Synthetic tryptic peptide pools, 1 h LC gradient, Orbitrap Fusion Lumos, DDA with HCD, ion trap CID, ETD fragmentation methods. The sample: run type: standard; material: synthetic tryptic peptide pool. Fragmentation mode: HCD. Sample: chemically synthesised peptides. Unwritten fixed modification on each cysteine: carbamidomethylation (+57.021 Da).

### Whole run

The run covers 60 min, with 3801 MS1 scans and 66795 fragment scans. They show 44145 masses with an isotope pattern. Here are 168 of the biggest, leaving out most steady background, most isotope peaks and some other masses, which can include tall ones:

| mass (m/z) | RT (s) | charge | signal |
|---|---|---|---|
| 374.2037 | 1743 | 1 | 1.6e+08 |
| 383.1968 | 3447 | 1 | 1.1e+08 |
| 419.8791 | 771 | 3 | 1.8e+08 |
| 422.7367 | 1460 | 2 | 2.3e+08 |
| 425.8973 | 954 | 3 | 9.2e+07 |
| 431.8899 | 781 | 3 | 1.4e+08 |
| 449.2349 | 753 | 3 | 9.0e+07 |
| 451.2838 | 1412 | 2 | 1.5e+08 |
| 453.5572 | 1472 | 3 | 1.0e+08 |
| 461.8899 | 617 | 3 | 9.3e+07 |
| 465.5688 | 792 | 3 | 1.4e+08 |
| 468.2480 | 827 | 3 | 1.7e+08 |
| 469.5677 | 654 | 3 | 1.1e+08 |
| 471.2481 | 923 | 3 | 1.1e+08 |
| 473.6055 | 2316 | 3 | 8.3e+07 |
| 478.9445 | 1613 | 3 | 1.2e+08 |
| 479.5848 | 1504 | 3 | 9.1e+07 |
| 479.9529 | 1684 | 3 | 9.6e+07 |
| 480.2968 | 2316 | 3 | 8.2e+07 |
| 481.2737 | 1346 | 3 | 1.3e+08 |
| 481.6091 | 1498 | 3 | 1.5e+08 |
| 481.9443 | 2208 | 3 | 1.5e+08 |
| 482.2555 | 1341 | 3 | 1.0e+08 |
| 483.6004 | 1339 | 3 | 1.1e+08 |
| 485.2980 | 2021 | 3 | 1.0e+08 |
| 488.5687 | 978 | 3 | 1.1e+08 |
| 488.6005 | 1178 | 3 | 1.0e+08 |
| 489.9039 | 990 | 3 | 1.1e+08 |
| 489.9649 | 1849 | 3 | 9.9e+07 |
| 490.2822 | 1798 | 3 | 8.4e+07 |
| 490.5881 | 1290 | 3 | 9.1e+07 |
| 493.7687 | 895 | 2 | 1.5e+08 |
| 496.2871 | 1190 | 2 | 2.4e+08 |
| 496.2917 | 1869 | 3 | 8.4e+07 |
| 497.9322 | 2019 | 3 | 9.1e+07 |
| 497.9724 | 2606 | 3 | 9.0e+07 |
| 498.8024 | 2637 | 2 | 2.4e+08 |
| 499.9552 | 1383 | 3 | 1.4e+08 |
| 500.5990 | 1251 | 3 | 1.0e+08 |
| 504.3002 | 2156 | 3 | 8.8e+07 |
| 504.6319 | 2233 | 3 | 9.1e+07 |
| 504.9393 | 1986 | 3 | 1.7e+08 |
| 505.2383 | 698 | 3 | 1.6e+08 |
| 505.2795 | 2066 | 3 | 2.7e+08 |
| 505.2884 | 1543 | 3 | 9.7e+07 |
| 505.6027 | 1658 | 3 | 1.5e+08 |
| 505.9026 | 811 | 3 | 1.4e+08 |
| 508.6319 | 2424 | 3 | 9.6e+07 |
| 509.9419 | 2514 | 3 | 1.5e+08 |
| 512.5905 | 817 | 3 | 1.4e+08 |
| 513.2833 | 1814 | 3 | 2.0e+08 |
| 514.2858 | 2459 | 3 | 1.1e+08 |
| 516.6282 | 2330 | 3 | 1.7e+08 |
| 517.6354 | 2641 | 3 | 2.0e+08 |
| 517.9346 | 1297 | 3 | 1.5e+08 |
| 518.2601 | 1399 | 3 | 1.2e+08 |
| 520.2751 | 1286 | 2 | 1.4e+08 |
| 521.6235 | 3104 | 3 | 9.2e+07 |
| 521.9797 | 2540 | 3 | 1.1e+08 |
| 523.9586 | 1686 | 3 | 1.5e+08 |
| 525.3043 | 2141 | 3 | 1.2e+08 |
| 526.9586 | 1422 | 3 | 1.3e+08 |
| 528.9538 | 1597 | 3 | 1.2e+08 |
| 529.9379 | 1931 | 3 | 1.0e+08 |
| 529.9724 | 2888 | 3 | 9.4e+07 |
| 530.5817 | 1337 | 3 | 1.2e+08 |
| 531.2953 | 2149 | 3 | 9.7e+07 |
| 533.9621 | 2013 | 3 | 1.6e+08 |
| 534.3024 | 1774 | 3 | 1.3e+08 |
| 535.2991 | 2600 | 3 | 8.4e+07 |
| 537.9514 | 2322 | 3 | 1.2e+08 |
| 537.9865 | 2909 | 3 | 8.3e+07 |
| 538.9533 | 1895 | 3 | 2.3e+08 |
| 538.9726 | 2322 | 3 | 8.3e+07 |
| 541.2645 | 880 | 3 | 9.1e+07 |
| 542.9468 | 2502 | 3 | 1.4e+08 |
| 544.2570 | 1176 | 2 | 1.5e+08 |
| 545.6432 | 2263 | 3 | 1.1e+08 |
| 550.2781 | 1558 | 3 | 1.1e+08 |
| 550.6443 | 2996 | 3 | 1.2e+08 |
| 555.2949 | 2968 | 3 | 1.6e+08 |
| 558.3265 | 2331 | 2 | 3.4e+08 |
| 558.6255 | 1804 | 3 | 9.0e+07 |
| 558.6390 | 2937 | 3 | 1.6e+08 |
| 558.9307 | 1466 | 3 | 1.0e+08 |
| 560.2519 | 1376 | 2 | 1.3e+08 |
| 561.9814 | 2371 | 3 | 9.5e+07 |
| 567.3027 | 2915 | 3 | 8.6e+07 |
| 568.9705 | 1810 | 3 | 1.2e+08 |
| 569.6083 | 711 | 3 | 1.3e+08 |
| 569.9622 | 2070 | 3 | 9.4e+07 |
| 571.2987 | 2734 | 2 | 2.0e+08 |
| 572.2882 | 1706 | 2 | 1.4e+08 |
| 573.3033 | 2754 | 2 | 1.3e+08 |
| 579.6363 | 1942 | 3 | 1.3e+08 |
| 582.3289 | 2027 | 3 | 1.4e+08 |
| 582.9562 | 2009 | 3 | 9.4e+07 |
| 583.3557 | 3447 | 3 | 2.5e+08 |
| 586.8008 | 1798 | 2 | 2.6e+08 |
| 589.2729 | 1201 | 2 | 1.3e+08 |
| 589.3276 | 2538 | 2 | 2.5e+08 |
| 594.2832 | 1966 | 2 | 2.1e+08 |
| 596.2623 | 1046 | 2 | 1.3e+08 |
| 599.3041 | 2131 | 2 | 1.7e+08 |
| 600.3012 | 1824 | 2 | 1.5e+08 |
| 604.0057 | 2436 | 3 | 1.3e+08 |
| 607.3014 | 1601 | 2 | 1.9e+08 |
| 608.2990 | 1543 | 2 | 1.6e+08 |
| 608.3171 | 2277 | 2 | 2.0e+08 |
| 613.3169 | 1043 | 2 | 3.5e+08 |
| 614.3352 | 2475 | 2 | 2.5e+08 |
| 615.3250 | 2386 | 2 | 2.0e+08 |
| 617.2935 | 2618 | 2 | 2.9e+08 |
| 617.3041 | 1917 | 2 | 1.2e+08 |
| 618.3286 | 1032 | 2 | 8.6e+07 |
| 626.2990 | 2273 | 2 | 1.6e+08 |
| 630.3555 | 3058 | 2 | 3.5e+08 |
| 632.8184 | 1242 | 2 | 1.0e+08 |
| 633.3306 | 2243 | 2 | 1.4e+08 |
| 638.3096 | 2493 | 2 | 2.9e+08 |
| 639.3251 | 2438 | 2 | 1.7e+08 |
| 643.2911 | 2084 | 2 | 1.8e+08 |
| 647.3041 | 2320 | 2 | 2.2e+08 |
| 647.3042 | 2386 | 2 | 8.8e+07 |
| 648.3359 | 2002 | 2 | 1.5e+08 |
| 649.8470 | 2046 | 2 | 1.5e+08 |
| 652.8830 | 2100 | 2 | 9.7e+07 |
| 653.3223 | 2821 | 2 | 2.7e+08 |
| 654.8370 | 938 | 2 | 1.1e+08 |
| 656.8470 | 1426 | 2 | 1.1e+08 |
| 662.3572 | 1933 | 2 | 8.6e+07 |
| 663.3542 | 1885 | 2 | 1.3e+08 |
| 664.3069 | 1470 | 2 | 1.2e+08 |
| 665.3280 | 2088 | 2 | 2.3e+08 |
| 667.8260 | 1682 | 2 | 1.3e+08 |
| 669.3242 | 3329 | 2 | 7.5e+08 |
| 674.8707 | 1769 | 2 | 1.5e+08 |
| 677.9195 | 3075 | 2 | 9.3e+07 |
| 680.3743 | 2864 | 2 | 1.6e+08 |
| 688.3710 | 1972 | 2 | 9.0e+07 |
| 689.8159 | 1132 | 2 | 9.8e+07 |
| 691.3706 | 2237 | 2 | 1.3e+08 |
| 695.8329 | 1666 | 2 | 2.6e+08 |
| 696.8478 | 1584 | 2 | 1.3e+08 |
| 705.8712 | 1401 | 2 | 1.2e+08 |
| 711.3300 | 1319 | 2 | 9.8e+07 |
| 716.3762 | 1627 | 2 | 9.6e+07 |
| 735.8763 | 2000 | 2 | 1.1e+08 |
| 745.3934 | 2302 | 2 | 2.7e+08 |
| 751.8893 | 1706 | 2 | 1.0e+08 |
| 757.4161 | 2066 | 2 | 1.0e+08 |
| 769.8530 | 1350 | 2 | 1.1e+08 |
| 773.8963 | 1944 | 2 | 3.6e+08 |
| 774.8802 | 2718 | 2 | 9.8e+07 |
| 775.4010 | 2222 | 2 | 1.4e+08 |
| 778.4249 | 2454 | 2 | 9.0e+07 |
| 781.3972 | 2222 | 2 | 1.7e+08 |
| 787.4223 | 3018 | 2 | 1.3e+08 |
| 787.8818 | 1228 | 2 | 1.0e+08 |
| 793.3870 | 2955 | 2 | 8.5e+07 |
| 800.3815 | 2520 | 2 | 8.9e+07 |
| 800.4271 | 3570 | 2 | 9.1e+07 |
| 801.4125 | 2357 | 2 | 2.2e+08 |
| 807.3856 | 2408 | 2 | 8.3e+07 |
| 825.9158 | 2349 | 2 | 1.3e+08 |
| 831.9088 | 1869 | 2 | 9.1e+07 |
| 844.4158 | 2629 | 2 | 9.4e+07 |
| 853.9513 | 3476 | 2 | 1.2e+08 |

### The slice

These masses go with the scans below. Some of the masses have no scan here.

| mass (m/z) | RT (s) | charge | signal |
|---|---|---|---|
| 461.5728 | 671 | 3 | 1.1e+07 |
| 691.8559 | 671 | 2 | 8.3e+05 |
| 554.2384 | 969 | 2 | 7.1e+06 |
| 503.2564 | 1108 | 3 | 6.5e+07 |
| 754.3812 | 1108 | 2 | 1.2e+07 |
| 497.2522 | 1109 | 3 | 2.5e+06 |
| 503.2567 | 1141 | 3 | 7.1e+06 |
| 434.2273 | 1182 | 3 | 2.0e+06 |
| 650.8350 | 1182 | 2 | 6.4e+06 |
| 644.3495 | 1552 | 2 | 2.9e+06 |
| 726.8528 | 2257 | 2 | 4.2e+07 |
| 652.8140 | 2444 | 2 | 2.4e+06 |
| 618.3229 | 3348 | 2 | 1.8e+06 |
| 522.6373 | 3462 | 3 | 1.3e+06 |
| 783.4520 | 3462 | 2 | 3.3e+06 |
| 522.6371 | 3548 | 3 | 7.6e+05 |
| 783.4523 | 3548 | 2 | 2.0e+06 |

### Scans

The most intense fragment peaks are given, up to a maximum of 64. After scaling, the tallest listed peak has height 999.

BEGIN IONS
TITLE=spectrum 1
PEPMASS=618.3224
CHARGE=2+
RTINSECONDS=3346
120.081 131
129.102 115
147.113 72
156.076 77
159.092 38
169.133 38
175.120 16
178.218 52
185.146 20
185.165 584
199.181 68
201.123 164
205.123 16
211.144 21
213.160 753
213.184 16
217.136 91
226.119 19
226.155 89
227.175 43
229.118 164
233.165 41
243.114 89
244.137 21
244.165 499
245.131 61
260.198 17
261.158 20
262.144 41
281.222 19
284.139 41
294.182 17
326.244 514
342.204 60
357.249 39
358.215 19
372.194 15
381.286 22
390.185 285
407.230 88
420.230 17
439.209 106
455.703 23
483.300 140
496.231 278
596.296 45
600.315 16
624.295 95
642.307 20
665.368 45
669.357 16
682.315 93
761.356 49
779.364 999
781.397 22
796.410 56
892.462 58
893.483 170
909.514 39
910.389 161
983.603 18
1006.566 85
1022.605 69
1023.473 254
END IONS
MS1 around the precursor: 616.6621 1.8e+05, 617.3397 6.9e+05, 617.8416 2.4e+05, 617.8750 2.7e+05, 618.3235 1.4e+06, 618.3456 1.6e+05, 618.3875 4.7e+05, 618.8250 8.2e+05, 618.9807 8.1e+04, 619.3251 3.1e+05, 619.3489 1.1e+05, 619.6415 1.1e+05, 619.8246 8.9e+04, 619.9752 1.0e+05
Best candidate: LVLMPWGPWH (99%)
Ions assigned: 156.076 y(1); 159.092 W immonium; 185.165 a(2); 213.160 b(2); 217.136 LM-CO internal; 245.131 LM internal; 284.139 PW internal; 326.244 b(3); 390.185 y(6)^2; 439.209 y(3); 455.703 y(7)^2; 496.231 y(4); 624.295 PWGPW internal; 682.315 y(5); 779.364 y(6)

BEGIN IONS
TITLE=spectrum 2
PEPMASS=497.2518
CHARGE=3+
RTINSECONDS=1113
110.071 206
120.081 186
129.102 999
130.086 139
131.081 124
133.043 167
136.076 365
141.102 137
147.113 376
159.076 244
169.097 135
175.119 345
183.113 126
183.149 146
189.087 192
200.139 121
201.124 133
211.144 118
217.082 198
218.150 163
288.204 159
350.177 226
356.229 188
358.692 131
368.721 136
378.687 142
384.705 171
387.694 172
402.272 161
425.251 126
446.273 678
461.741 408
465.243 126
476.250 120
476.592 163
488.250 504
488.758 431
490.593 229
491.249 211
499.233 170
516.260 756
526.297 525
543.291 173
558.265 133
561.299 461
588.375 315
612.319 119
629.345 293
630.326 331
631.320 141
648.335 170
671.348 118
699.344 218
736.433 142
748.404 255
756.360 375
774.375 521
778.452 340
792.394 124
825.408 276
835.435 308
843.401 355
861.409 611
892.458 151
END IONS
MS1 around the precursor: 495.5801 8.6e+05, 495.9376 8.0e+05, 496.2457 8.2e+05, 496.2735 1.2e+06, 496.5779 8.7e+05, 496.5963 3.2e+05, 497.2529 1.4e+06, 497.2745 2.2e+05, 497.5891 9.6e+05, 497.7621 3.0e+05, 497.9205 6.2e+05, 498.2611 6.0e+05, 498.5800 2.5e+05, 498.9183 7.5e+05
Best candidate: KVQCLSGS[-18.0106]SDGTIR (55%) / KVQCLSGSS[-18.0106]DGTIR (20%) / KVQCLSGSSD[-18.0106]GTIR (5%) / KVQCLS[-18.0106]GSSDGTIR (5%)
These differ only in where the modification sits.
Ions assigned under the best match: 131.081 GT-CO internal; 133.043 C(cam) immonium; 159.076 GT internal; 175.119 y(1); 183.113 LS-H2O internal; 201.124 LS internal; 211.144 b(2)-NH3; 288.204 y(2); 350.177 b(6)-NH3^2; 356.229 b(3); 358.692 b(6)^2; 378.687 b(7)-NH3^2; 387.694 y(8)^2; 446.273 y(4); 491.249 precursor-H2O^3; 499.233 b(4)-NH3; 516.260 b(4); 543.291 y(5)-H2O; 561.299 y(5); 612.319 b(5)-NH3; 629.345 b(5); 630.326 y(6)-H2O; 631.320 y(6)-H2O M+1; 648.335 y(6); 699.344 b(6)-NH3; 774.375 y(8); 843.401 y(9)-H2O; 861.409 y(9)

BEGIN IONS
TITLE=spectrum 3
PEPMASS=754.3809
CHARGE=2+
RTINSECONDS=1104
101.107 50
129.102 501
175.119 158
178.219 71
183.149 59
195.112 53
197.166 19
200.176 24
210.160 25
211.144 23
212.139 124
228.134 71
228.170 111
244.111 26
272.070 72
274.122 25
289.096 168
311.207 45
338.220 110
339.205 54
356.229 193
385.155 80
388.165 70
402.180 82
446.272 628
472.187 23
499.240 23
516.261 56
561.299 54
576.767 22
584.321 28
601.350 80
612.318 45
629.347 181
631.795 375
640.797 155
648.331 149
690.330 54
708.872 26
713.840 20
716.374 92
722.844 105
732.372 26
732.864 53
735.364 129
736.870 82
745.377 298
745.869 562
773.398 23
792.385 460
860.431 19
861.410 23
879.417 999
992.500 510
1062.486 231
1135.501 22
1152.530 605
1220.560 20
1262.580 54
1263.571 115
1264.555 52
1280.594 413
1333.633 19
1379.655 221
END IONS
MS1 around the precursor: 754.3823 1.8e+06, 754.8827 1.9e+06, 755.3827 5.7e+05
Best candidate: KVQCLSGSSDGTIR (99%)
Ions assigned: 101.107 a(1); 175.119 y(1); 200.176 a(2); 210.160 b(2)-H2O; 211.144 b(2)-NH3; 228.134 VQ internal; 228.170 b(2); 274.122 CL internal; 289.096 QC internal; 338.220 b(3)-H2O; 339.205 b(3)-NH3; 356.229 b(3); 388.165 VQC internal; 402.180 QCL internal; 446.272 y(4); 516.261 b(4); 561.299 y(5); 576.767 y(11)^2; 601.350 a(5); 612.318 b(5)-NH3; 629.347 b(5); 631.795 y(12)-H2O^2; 640.797 y(12)^2; 648.331 y(6); 690.330 y(13)^2; 716.374 b(6); 735.364 y(7); 745.377 precursor-H2O^2; 745.869 precursor-NH3^2; 773.398 b(7); 792.385 y(8); 860.431 b(8); 861.410 y(9)-H2O; 879.417 y(9); 992.500 y(10); 1062.486 b(10); 1135.501 y(11)-NH3; 1152.530 y(11); 1220.560 b(12); 1262.580 y(12)-H2O; 1263.571 y(12)-NH3; 1264.555 y(12)-NH3 M+1; 1280.594 y(12); 1333.633 b(13); 1379.655 y(13)

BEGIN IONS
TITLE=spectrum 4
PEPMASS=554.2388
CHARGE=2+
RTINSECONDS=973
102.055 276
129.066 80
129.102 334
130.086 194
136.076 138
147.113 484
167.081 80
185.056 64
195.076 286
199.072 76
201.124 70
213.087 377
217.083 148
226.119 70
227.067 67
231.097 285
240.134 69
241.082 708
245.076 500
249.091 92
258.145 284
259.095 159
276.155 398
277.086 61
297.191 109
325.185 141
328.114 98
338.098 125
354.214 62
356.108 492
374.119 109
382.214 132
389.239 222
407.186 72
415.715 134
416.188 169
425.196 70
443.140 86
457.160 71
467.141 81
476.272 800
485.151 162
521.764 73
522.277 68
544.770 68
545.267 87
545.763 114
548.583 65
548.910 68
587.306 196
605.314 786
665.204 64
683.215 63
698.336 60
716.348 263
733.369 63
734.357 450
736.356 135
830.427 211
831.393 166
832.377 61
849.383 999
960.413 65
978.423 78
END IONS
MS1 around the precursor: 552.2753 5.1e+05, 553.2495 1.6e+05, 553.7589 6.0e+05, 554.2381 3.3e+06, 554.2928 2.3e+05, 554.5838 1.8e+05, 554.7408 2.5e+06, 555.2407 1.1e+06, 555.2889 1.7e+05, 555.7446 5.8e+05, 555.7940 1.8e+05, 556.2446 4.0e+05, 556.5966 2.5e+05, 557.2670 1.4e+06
Best candidate: EEDEESLEK (99%)
Ions assigned: 102.055 a(1); 129.102 y(1)-H2O; 130.086 y(1)-NH3; 147.113 y(1); 199.072 ES-H2O internal; 201.124 SL internal; 217.083 ES internal; 227.067 ED-H2O internal; 231.097 a(2); 241.082 b(2)-H2O; 245.076 ED internal; 258.145 y(2)-H2O; 259.095 b(2); 276.155 y(2); 356.108 b(3)-H2O; 374.119 b(3); 389.239 y(3); 416.188 y(7)-H2O^2; 425.196 y(7)^2; 476.272 y(4); 485.151 b(4)-H2O; 587.306 y(5)-H2O; 605.314 y(5); 716.348 y(6)-H2O; 734.357 y(6); 849.383 y(7); 960.413 y(8)-H2O; 978.423 y(8)

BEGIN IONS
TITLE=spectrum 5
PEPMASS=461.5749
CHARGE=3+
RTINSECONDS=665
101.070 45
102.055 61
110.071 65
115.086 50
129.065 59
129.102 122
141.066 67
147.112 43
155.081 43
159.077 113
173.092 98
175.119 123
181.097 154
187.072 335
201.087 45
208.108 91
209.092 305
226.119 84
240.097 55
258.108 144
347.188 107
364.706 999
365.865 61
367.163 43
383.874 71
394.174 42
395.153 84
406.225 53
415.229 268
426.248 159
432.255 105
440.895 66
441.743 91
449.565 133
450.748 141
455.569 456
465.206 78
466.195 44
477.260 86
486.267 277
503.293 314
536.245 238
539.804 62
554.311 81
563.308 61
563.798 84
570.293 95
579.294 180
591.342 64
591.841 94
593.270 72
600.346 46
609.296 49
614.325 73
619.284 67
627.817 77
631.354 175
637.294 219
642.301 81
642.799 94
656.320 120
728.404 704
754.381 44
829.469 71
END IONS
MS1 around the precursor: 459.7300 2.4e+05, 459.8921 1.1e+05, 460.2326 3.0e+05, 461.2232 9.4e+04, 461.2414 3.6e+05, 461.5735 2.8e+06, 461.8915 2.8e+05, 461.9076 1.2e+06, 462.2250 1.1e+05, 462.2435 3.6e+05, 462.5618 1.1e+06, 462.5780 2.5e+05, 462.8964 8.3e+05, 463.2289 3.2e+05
Best candidate: QPGEAATPQAKER (99%)
Ions assigned: 101.070 a(1); 102.055 E immonium; 155.081 PG internal; 159.077 GE-CO internal; 173.092 AT internal; 175.119 y(1); 187.072 GE internal; 201.087 EA internal; 208.108 b(2)-H2O; 209.092 b(2)-NH3; 226.119 b(2); 240.097 GEA-H2O internal; 258.108 GEA internal; 364.706 y(6)^2; 394.174 b(4)-H2O; 395.153 b(4)-NH3; 406.225 y(7)-H2O^2; 415.229 y(7)^2; 432.255 y(3); 441.743 y(8)-H2O^2; 450.748 y(8)^2; 455.569 precursor-H2O^3; 465.206 b(5)-H2O; 466.195 b(5)-NH3; 477.260 y(9)-H2O^2; 486.267 y(9)^2; 503.293 y(4); 536.245 b(6)-H2O; 570.293 y(11)-H2O^2; 579.294 y(11)^2; 614.325 y(5)-NH3; 627.817 y(12)^2; 631.354 y(5); 637.294 b(7)-H2O; 728.404 y(6)

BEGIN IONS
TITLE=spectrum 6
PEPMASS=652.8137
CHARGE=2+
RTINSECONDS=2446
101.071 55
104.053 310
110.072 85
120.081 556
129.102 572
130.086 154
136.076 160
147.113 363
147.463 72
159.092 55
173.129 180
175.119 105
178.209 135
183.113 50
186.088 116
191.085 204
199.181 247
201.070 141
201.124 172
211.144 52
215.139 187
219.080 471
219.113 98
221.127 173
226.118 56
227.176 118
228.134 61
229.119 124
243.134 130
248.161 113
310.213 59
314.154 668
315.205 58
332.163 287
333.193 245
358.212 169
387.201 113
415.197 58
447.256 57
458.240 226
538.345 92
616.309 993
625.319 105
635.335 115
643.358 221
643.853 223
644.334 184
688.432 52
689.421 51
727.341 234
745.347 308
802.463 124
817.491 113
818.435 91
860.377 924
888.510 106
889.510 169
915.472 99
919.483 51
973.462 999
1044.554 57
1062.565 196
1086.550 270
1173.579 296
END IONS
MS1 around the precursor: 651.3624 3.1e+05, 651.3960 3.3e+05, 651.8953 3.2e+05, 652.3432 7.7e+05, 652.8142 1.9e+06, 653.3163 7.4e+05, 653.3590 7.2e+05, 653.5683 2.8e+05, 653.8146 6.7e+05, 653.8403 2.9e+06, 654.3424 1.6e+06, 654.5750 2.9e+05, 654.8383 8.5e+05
Best candidate: MSILDEPGEWK (99%)
Ions assigned: 104.053 M immonium; 129.102 y(1)-H2O; 130.086 y(1)-NH3; 147.113 y(1); 159.092 W immonium; 173.129 SI-CO internal; 183.113 SI-H2O internal; 191.085 a(2); 199.181 IL-CO internal; 201.070 b(2)-H2O; 201.124 SI internal; 219.080 b(2); 227.176 IL internal; 229.119 LD internal; 314.154 b(3)-H2O; 332.163 b(3); 333.193 y(2); 616.309 y(5); 727.341 y(6)-H2O; 745.347 y(6); 860.377 y(7); 973.462 y(8); 1086.550 y(9); 1173.579 y(10)

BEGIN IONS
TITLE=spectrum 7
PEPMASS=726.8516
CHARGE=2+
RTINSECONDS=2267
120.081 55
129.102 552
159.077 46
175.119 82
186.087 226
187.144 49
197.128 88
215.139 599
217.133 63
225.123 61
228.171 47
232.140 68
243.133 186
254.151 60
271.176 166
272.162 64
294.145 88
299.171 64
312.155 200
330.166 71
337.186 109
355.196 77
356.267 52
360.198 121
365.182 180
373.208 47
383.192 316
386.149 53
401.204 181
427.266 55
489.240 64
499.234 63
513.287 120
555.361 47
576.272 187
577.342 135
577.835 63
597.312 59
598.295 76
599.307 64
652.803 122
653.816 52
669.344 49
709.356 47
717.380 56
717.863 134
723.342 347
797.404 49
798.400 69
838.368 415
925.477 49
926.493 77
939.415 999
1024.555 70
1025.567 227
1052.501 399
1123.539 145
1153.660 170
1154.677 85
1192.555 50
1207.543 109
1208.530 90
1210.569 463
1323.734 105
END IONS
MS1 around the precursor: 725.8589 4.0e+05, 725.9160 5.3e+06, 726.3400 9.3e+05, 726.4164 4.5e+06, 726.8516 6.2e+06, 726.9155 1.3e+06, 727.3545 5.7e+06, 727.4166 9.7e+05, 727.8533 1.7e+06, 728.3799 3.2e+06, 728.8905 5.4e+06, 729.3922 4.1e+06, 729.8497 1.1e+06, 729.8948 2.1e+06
Best candidate: EISALTDFSEGAGR (99%)
Ions assigned: 120.081 F immonium; 159.077 SA internal; 175.119 y(1); 186.087 GAG internal; 215.139 a(2); 225.123 b(2)-H2O; 232.140 y(2); 243.133 b(2); 254.151 ISA-H2O internal; 272.162 ISA internal; 312.155 b(3)-H2O; 330.166 b(3); 360.198 y(4); 373.208 a(4); 383.192 b(4)-H2O; 401.204 b(4); 489.240 y(5); 576.272 y(6); 653.816 y(13)-NH3^2; 723.342 y(7); 838.368 y(8); 939.415 y(9); 1052.501 y(10); 1123.539 y(11); 1192.555 y(12)-H2O; 1210.569 y(12)

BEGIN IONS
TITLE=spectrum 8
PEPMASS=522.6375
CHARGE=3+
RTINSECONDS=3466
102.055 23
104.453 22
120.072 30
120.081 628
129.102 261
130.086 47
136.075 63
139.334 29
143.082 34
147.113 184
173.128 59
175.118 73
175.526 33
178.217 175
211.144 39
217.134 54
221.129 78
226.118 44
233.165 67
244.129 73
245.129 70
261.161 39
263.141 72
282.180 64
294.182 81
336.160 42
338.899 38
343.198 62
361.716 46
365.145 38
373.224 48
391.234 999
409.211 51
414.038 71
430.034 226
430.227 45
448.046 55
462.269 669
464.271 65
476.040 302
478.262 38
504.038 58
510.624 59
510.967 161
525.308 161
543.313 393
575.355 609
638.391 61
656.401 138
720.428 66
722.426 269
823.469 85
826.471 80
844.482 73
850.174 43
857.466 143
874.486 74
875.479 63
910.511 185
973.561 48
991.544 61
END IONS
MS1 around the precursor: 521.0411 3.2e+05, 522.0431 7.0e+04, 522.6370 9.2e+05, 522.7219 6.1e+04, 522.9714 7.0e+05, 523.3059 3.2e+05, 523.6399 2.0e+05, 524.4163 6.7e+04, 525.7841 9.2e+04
Best candidate: DKVSILSTFLAPFK (99%)
Ions assigned: 120.081 F immonium; 129.102 y(1)-H2O; 130.086 y(1)-NH3; 147.113 y(1); 217.134 PF-CO internal; 226.118 b(2)-H2O; 233.165 FL-CO internal; 244.129 b(2); 245.129 PF internal; 261.161 FL internal; 282.180 LAP internal; 294.182 y(2); 336.160 STF internal; 343.198 b(3); 361.716 y(6)^2; 373.224 y(3)-H2O; 391.234 y(3); 430.227 b(4); 462.269 y(4); 525.308 b(5)-H2O; 543.313 b(5); 575.355 y(5); 638.391 b(6)-H2O; 656.401 b(6); 722.426 y(6); 823.469 y(7); 826.471 b(8)-H2O; 844.482 b(8); 910.511 y(8); 991.544 b(9)

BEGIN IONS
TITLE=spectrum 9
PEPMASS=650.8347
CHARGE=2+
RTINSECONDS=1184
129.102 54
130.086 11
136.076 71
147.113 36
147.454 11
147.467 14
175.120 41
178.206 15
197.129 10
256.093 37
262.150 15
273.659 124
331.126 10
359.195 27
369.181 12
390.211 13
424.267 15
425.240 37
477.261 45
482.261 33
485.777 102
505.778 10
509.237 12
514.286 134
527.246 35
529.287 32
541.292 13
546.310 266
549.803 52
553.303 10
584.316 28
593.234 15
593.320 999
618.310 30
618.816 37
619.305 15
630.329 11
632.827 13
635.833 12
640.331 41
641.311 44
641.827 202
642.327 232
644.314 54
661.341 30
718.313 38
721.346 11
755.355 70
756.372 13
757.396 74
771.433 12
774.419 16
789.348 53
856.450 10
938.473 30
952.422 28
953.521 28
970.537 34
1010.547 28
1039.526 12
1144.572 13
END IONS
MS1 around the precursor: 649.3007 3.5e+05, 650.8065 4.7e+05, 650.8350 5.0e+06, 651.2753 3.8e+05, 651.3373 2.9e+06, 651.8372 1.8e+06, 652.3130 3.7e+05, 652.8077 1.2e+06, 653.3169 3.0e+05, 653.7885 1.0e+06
Best candidate: DSAGPVLDGARSR (99%)
Ions assigned: 175.120 y(1); 197.129 PV internal; 256.093 b(3)-H2O; 262.150 y(2); 331.126 b(4); 425.240 PVLD internal; 477.261 y(9)-NH3^2; 482.261 PVLDG internal; 485.777 y(9)^2; 505.778 y(10)-NH3^2; 509.237 b(6)-H2O; 514.286 y(10)^2; 527.246 b(6); 529.287 y(5)-NH3; 541.292 y(11)-NH3^2; 546.310 y(5); 549.803 y(11)^2; 553.303 PVLDGA internal; 584.316 y(12)-H2O^2; 593.320 y(12)^2; 640.331 b(7); 641.827 precursor-H2O^2; 642.327 precursor-NH3^2; 644.314 y(6)-NH3; 661.341 y(6); 755.355 b(8); 757.396 y(7)-NH3; 774.419 y(7); 856.450 y(8)-NH3; 953.521 y(9)-NH3; 970.537 y(9); 1010.547 y(10)-NH3; 1039.526 b(11)

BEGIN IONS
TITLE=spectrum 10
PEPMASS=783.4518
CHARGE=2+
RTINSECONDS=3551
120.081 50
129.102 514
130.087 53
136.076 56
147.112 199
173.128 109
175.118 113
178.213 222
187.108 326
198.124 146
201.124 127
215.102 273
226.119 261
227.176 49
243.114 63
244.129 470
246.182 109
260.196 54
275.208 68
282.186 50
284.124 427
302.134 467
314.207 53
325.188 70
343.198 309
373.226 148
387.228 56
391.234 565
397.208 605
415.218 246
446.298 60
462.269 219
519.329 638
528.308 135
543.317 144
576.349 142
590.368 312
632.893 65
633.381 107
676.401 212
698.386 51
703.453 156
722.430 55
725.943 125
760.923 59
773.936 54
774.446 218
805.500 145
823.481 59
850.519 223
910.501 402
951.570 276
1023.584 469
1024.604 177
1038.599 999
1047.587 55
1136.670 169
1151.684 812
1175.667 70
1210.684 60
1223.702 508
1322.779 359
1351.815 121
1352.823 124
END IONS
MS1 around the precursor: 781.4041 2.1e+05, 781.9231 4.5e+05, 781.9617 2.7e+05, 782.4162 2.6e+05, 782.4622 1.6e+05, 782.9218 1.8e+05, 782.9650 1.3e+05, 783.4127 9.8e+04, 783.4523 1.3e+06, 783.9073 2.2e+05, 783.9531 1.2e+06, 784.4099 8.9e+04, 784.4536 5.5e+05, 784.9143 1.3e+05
Same neutral mass as scan 8, at another charge. Recurring here: that scan's b(3), b(5), y(1), y(3), y(4), y(6), y(7) and y(8).
Best candidate: DKVSILSTFLAPFK (99%)
Ions assigned: 120.081 F immonium; 129.102 y(1)-H2O; 130.087 y(1)-NH3; 147.112 y(1); 226.119 b(2)-H2O; 244.129 b(2); 282.186 LAP internal; 314.207 SIL internal; 325.188 b(3)-H2O; 343.198 b(3); 373.226 y(3)-H2O; 391.234 y(3); 462.269 y(4); 543.317 b(5); 722.430 y(6); 725.943 y(13)^2; 774.446 precursor-H2O^2; 823.481 y(7); 910.501 y(8); 1023.584 y(9); 1024.604 y(9) M+1; 1136.670 y(10); 1175.667 b(11); 1223.702 y(11); 1322.779 y(12)

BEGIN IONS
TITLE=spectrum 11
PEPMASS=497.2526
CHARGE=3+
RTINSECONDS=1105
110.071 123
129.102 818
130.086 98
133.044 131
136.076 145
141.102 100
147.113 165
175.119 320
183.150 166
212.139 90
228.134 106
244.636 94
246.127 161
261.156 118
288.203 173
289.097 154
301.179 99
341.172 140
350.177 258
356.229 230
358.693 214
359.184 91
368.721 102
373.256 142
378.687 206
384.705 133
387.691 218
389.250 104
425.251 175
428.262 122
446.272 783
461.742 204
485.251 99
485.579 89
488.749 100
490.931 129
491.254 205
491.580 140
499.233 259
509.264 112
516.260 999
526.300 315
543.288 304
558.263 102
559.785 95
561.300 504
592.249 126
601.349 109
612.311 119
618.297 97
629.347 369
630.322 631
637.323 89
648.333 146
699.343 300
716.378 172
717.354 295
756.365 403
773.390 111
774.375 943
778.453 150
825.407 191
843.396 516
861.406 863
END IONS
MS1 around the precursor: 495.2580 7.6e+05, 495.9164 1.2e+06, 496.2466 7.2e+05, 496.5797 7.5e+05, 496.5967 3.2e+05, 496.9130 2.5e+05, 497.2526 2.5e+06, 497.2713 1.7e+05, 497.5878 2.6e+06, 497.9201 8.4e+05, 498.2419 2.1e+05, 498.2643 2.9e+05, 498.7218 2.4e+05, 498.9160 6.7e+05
Best candidate: KVQCLSGSS[-18.0106]DGTIR (50%) / KVQCLSGSSD[-18.0106]GTIR (25%) / KVQCLSGS[-18.0106]SDGTIR (15%)
These differ only in where the modification sits.
Ions assigned under the best match: 133.044 C(cam) immonium; 175.119 y(1); 228.134 VQ internal; 288.203 y(2); 289.097 QC internal; 350.177 b(6)-NH3^2; 356.229 b(3); 358.693 b(6)^2; 359.184 y(7)^2; 378.687 b(7)-NH3^2; 387.691 y(8)^2; 389.250 y(3); 428.262 y(4)-H2O; 446.272 y(4); 491.254 precursor-H2O^3; 491.580 precursor-NH3^3; 499.233 b(4)-NH3; 516.260 b(4); 543.288 y(5)-H2O; 561.300 y(5); 601.349 a(5); 612.311 b(5)-NH3; 629.347 b(5); 630.322 y(6); 699.343 b(6)-NH3; 716.378 b(6); 717.354 y(7); 756.365 b(7)-NH3; 774.375 y(8); 843.396 b(8)-NH3; 861.406 y(9)

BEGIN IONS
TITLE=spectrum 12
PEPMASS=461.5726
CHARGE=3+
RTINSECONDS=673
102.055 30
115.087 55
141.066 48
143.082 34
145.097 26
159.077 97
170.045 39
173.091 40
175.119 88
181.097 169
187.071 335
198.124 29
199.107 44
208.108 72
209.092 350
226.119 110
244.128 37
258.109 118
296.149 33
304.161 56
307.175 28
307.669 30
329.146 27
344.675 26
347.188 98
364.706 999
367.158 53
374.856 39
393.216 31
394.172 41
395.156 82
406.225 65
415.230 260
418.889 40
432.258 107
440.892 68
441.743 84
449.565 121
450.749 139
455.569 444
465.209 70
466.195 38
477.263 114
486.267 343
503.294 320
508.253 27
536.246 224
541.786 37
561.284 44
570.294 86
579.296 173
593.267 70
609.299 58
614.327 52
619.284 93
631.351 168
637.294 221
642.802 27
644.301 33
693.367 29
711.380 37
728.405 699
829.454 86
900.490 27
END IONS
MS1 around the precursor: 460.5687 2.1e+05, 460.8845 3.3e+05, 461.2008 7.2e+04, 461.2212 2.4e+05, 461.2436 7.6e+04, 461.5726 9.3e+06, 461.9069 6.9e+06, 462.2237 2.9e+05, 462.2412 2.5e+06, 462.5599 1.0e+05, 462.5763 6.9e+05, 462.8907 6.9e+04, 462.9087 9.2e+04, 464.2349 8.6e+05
The same precursor as scan 5 and at about the same time. Shared peaks include scan 5's y(4), y(5), y(6), y(6)^2, y(7)^2, y(8)^2, y(9)^2 and y(11)^2.
Best candidate: QPGEAATPQAKER (99%)
Ions assigned: 102.055 E immonium; 115.087 AA-CO internal; 143.082 AA internal; 145.097 AT-CO internal; 159.077 GE-CO internal; 173.091 AT internal; 175.119 y(1); 181.097 TP-H2O internal; 187.071 GE internal; 198.124 a(2); 199.107 TP internal; 208.108 b(2)-H2O; 209.092 b(2)-NH3; 226.119 b(2); 244.128 AAT internal; 258.109 GEA internal; 304.161 y(2); 307.175 y(5)-H2O^2; 307.669 y(5)-NH3^2; 329.146 GEAA internal; 364.706 y(6)^2; 394.172 b(4)-H2O; 395.156 b(4)-NH3; 406.225 y(7)-H2O^2; 415.230 y(7)^2; 418.889 y(12)^3; 432.258 y(3); 441.743 y(8)-H2O^2; 450.749 y(8)^2; 455.569 precursor-H2O^3; 465.209 b(5)-H2O; 466.195 b(5)-NH3; 477.263 y(9)-H2O^2; 486.267 y(9)^2; 503.294 y(4); 536.246 b(6)-H2O; 541.786 y(10)-H2O^2; 570.294 y(11)-H2O^2; 579.296 y(11)^2; 614.327 y(5)-NH3; 631.351 y(5); 637.294 b(7)-H2O; 711.380 y(6)-NH3; 728.405 y(6); 829.454 y(7); 900.490 y(8)

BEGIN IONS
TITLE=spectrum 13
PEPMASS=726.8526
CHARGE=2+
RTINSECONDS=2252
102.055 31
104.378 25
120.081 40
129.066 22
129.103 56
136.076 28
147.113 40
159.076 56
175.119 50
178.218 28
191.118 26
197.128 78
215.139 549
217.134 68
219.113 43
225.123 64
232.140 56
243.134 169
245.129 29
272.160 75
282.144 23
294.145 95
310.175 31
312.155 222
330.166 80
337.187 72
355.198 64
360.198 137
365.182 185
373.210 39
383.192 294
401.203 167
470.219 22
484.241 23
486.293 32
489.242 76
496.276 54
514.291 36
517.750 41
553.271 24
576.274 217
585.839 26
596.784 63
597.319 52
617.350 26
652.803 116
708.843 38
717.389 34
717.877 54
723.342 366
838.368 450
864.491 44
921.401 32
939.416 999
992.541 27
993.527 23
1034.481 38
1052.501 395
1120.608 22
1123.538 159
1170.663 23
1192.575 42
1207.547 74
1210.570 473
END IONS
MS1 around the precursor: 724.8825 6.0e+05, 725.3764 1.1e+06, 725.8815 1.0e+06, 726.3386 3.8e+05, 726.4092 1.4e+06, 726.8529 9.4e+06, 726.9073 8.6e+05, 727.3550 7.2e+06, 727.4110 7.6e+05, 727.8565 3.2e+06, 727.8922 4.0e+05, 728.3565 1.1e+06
Same precursor as scan 7 and at about the same time. The peaks in common include scan 7's y(5), y(6), y(7), y(8), y(9), y(10), y(11) and y(12).
Best candidate: EISALTDFSEGAGR (99%)
Ions assigned: 102.055 a(1); 120.081 F immonium; 129.066 GA internal; 159.076 SA internal; 175.119 y(1); 215.139 a(2); 225.123 b(2)-H2O; 232.140 y(2); 243.134 b(2); 272.160 ISA internal; 312.155 b(3)-H2O; 330.166 b(3); 360.198 y(4); 373.210 a(4); 383.192 b(4)-H2O; 401.203 b(4); 486.293 a(5); 489.242 y(5); 496.276 b(5)-H2O; 514.291 b(5); 517.750 y(10)-H2O^2; 553.271 y(11)-H2O^2; 576.274 y(6); 596.784 y(12)-H2O^2; 597.319 b(6)-H2O; 723.342 y(7); 838.368 y(8); 921.401 y(9)-H2O; 939.416 y(9); 1034.481 y(10)-H2O; 1052.501 y(10); 1123.538 y(11); 1210.570 y(12)

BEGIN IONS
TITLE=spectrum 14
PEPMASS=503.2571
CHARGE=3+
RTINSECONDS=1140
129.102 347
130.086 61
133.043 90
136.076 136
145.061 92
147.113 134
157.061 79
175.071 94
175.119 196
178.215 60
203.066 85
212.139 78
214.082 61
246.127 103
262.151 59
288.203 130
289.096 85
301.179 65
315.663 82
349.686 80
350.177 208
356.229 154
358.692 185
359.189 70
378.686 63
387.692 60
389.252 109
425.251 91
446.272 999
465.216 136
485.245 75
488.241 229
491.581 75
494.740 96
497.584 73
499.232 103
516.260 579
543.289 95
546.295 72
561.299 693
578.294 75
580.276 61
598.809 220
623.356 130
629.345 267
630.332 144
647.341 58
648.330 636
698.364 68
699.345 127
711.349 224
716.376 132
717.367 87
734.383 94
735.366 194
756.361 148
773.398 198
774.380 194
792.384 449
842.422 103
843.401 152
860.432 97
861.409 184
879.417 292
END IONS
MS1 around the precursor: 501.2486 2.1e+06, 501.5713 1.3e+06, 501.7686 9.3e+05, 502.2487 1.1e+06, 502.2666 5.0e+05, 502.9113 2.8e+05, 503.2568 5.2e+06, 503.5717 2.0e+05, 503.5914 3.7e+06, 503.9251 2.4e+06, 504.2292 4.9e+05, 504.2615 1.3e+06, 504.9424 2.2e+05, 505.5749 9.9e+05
Same neutral mass as scan 3, in a different charge state. Recurring here: scan 3's b(8), y(1), y(4), y(5), y(6), y(7), y(8) and y(9).
Best candidate: KVQCLSGSSDGTIR (99%)
Ions assigned: 133.043 C(cam) immonium; 145.061 SG internal; 157.061 SS-H2O internal; 175.071 SS internal; 175.119 y(1); 203.066 SD internal; 288.203 y(2); 289.096 QC internal; 315.663 y(6)-H2O^2; 349.686 b(6)-H2O^2; 350.177 b(6)-NH3^2; 356.229 b(3); 358.692 b(6)^2; 359.189 b(6)^2 M+1; 378.686 b(7)-NH3^2; 387.692 y(8)-H2O^2; 389.252 y(3); 446.272 y(4); 488.241 y(10)-NH3^2; 497.584 precursor-NH3^3; 499.232 b(4)-NH3; 516.260 b(4); 543.289 y(5)-H2O; 561.299 y(5); 629.345 b(5); 648.330 y(6); 698.364 b(6)-H2O; 699.345 b(6)-NH3; 716.376 b(6); 735.366 y(7); 773.398 b(7); 774.380 y(8)-H2O; 792.384 y(8); 842.422 b(8)-H2O; 843.401 b(8)-NH3; 860.432 b(8); 861.409 y(9)-H2O; 879.417 y(9)

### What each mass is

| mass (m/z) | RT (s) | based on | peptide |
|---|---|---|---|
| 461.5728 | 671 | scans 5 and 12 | QPGEAATPQAKER |
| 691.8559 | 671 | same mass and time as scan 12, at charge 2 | QPGEAATPQAKER |
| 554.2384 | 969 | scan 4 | EEDEESLEK |
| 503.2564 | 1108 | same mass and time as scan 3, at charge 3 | KVQCLSGSSDGTIR |
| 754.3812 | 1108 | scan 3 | KVQCLSGSSDGTIR |
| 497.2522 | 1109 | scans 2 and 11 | KVQCLSGS[-18.0106]SDGTIR (site uncertain) |
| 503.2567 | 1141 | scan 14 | KVQCLSGSSDGTIR |
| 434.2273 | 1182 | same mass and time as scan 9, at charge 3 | DSAGPVLDGARSR |
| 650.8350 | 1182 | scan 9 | DSAGPVLDGARSR |
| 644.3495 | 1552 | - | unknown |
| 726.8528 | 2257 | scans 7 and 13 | EISALTDFSEGAGR |
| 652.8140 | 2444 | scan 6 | MSILDEPGEWK |
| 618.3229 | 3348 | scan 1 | LVLMPWGPWH |
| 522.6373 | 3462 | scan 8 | DKVSILSTFLAPFK |
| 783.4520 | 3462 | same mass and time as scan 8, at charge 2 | DKVSILSTFLAPFK |
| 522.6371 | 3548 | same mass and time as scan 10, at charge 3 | DKVSILSTFLAPFK |
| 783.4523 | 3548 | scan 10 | DKVSILSTFLAPFK |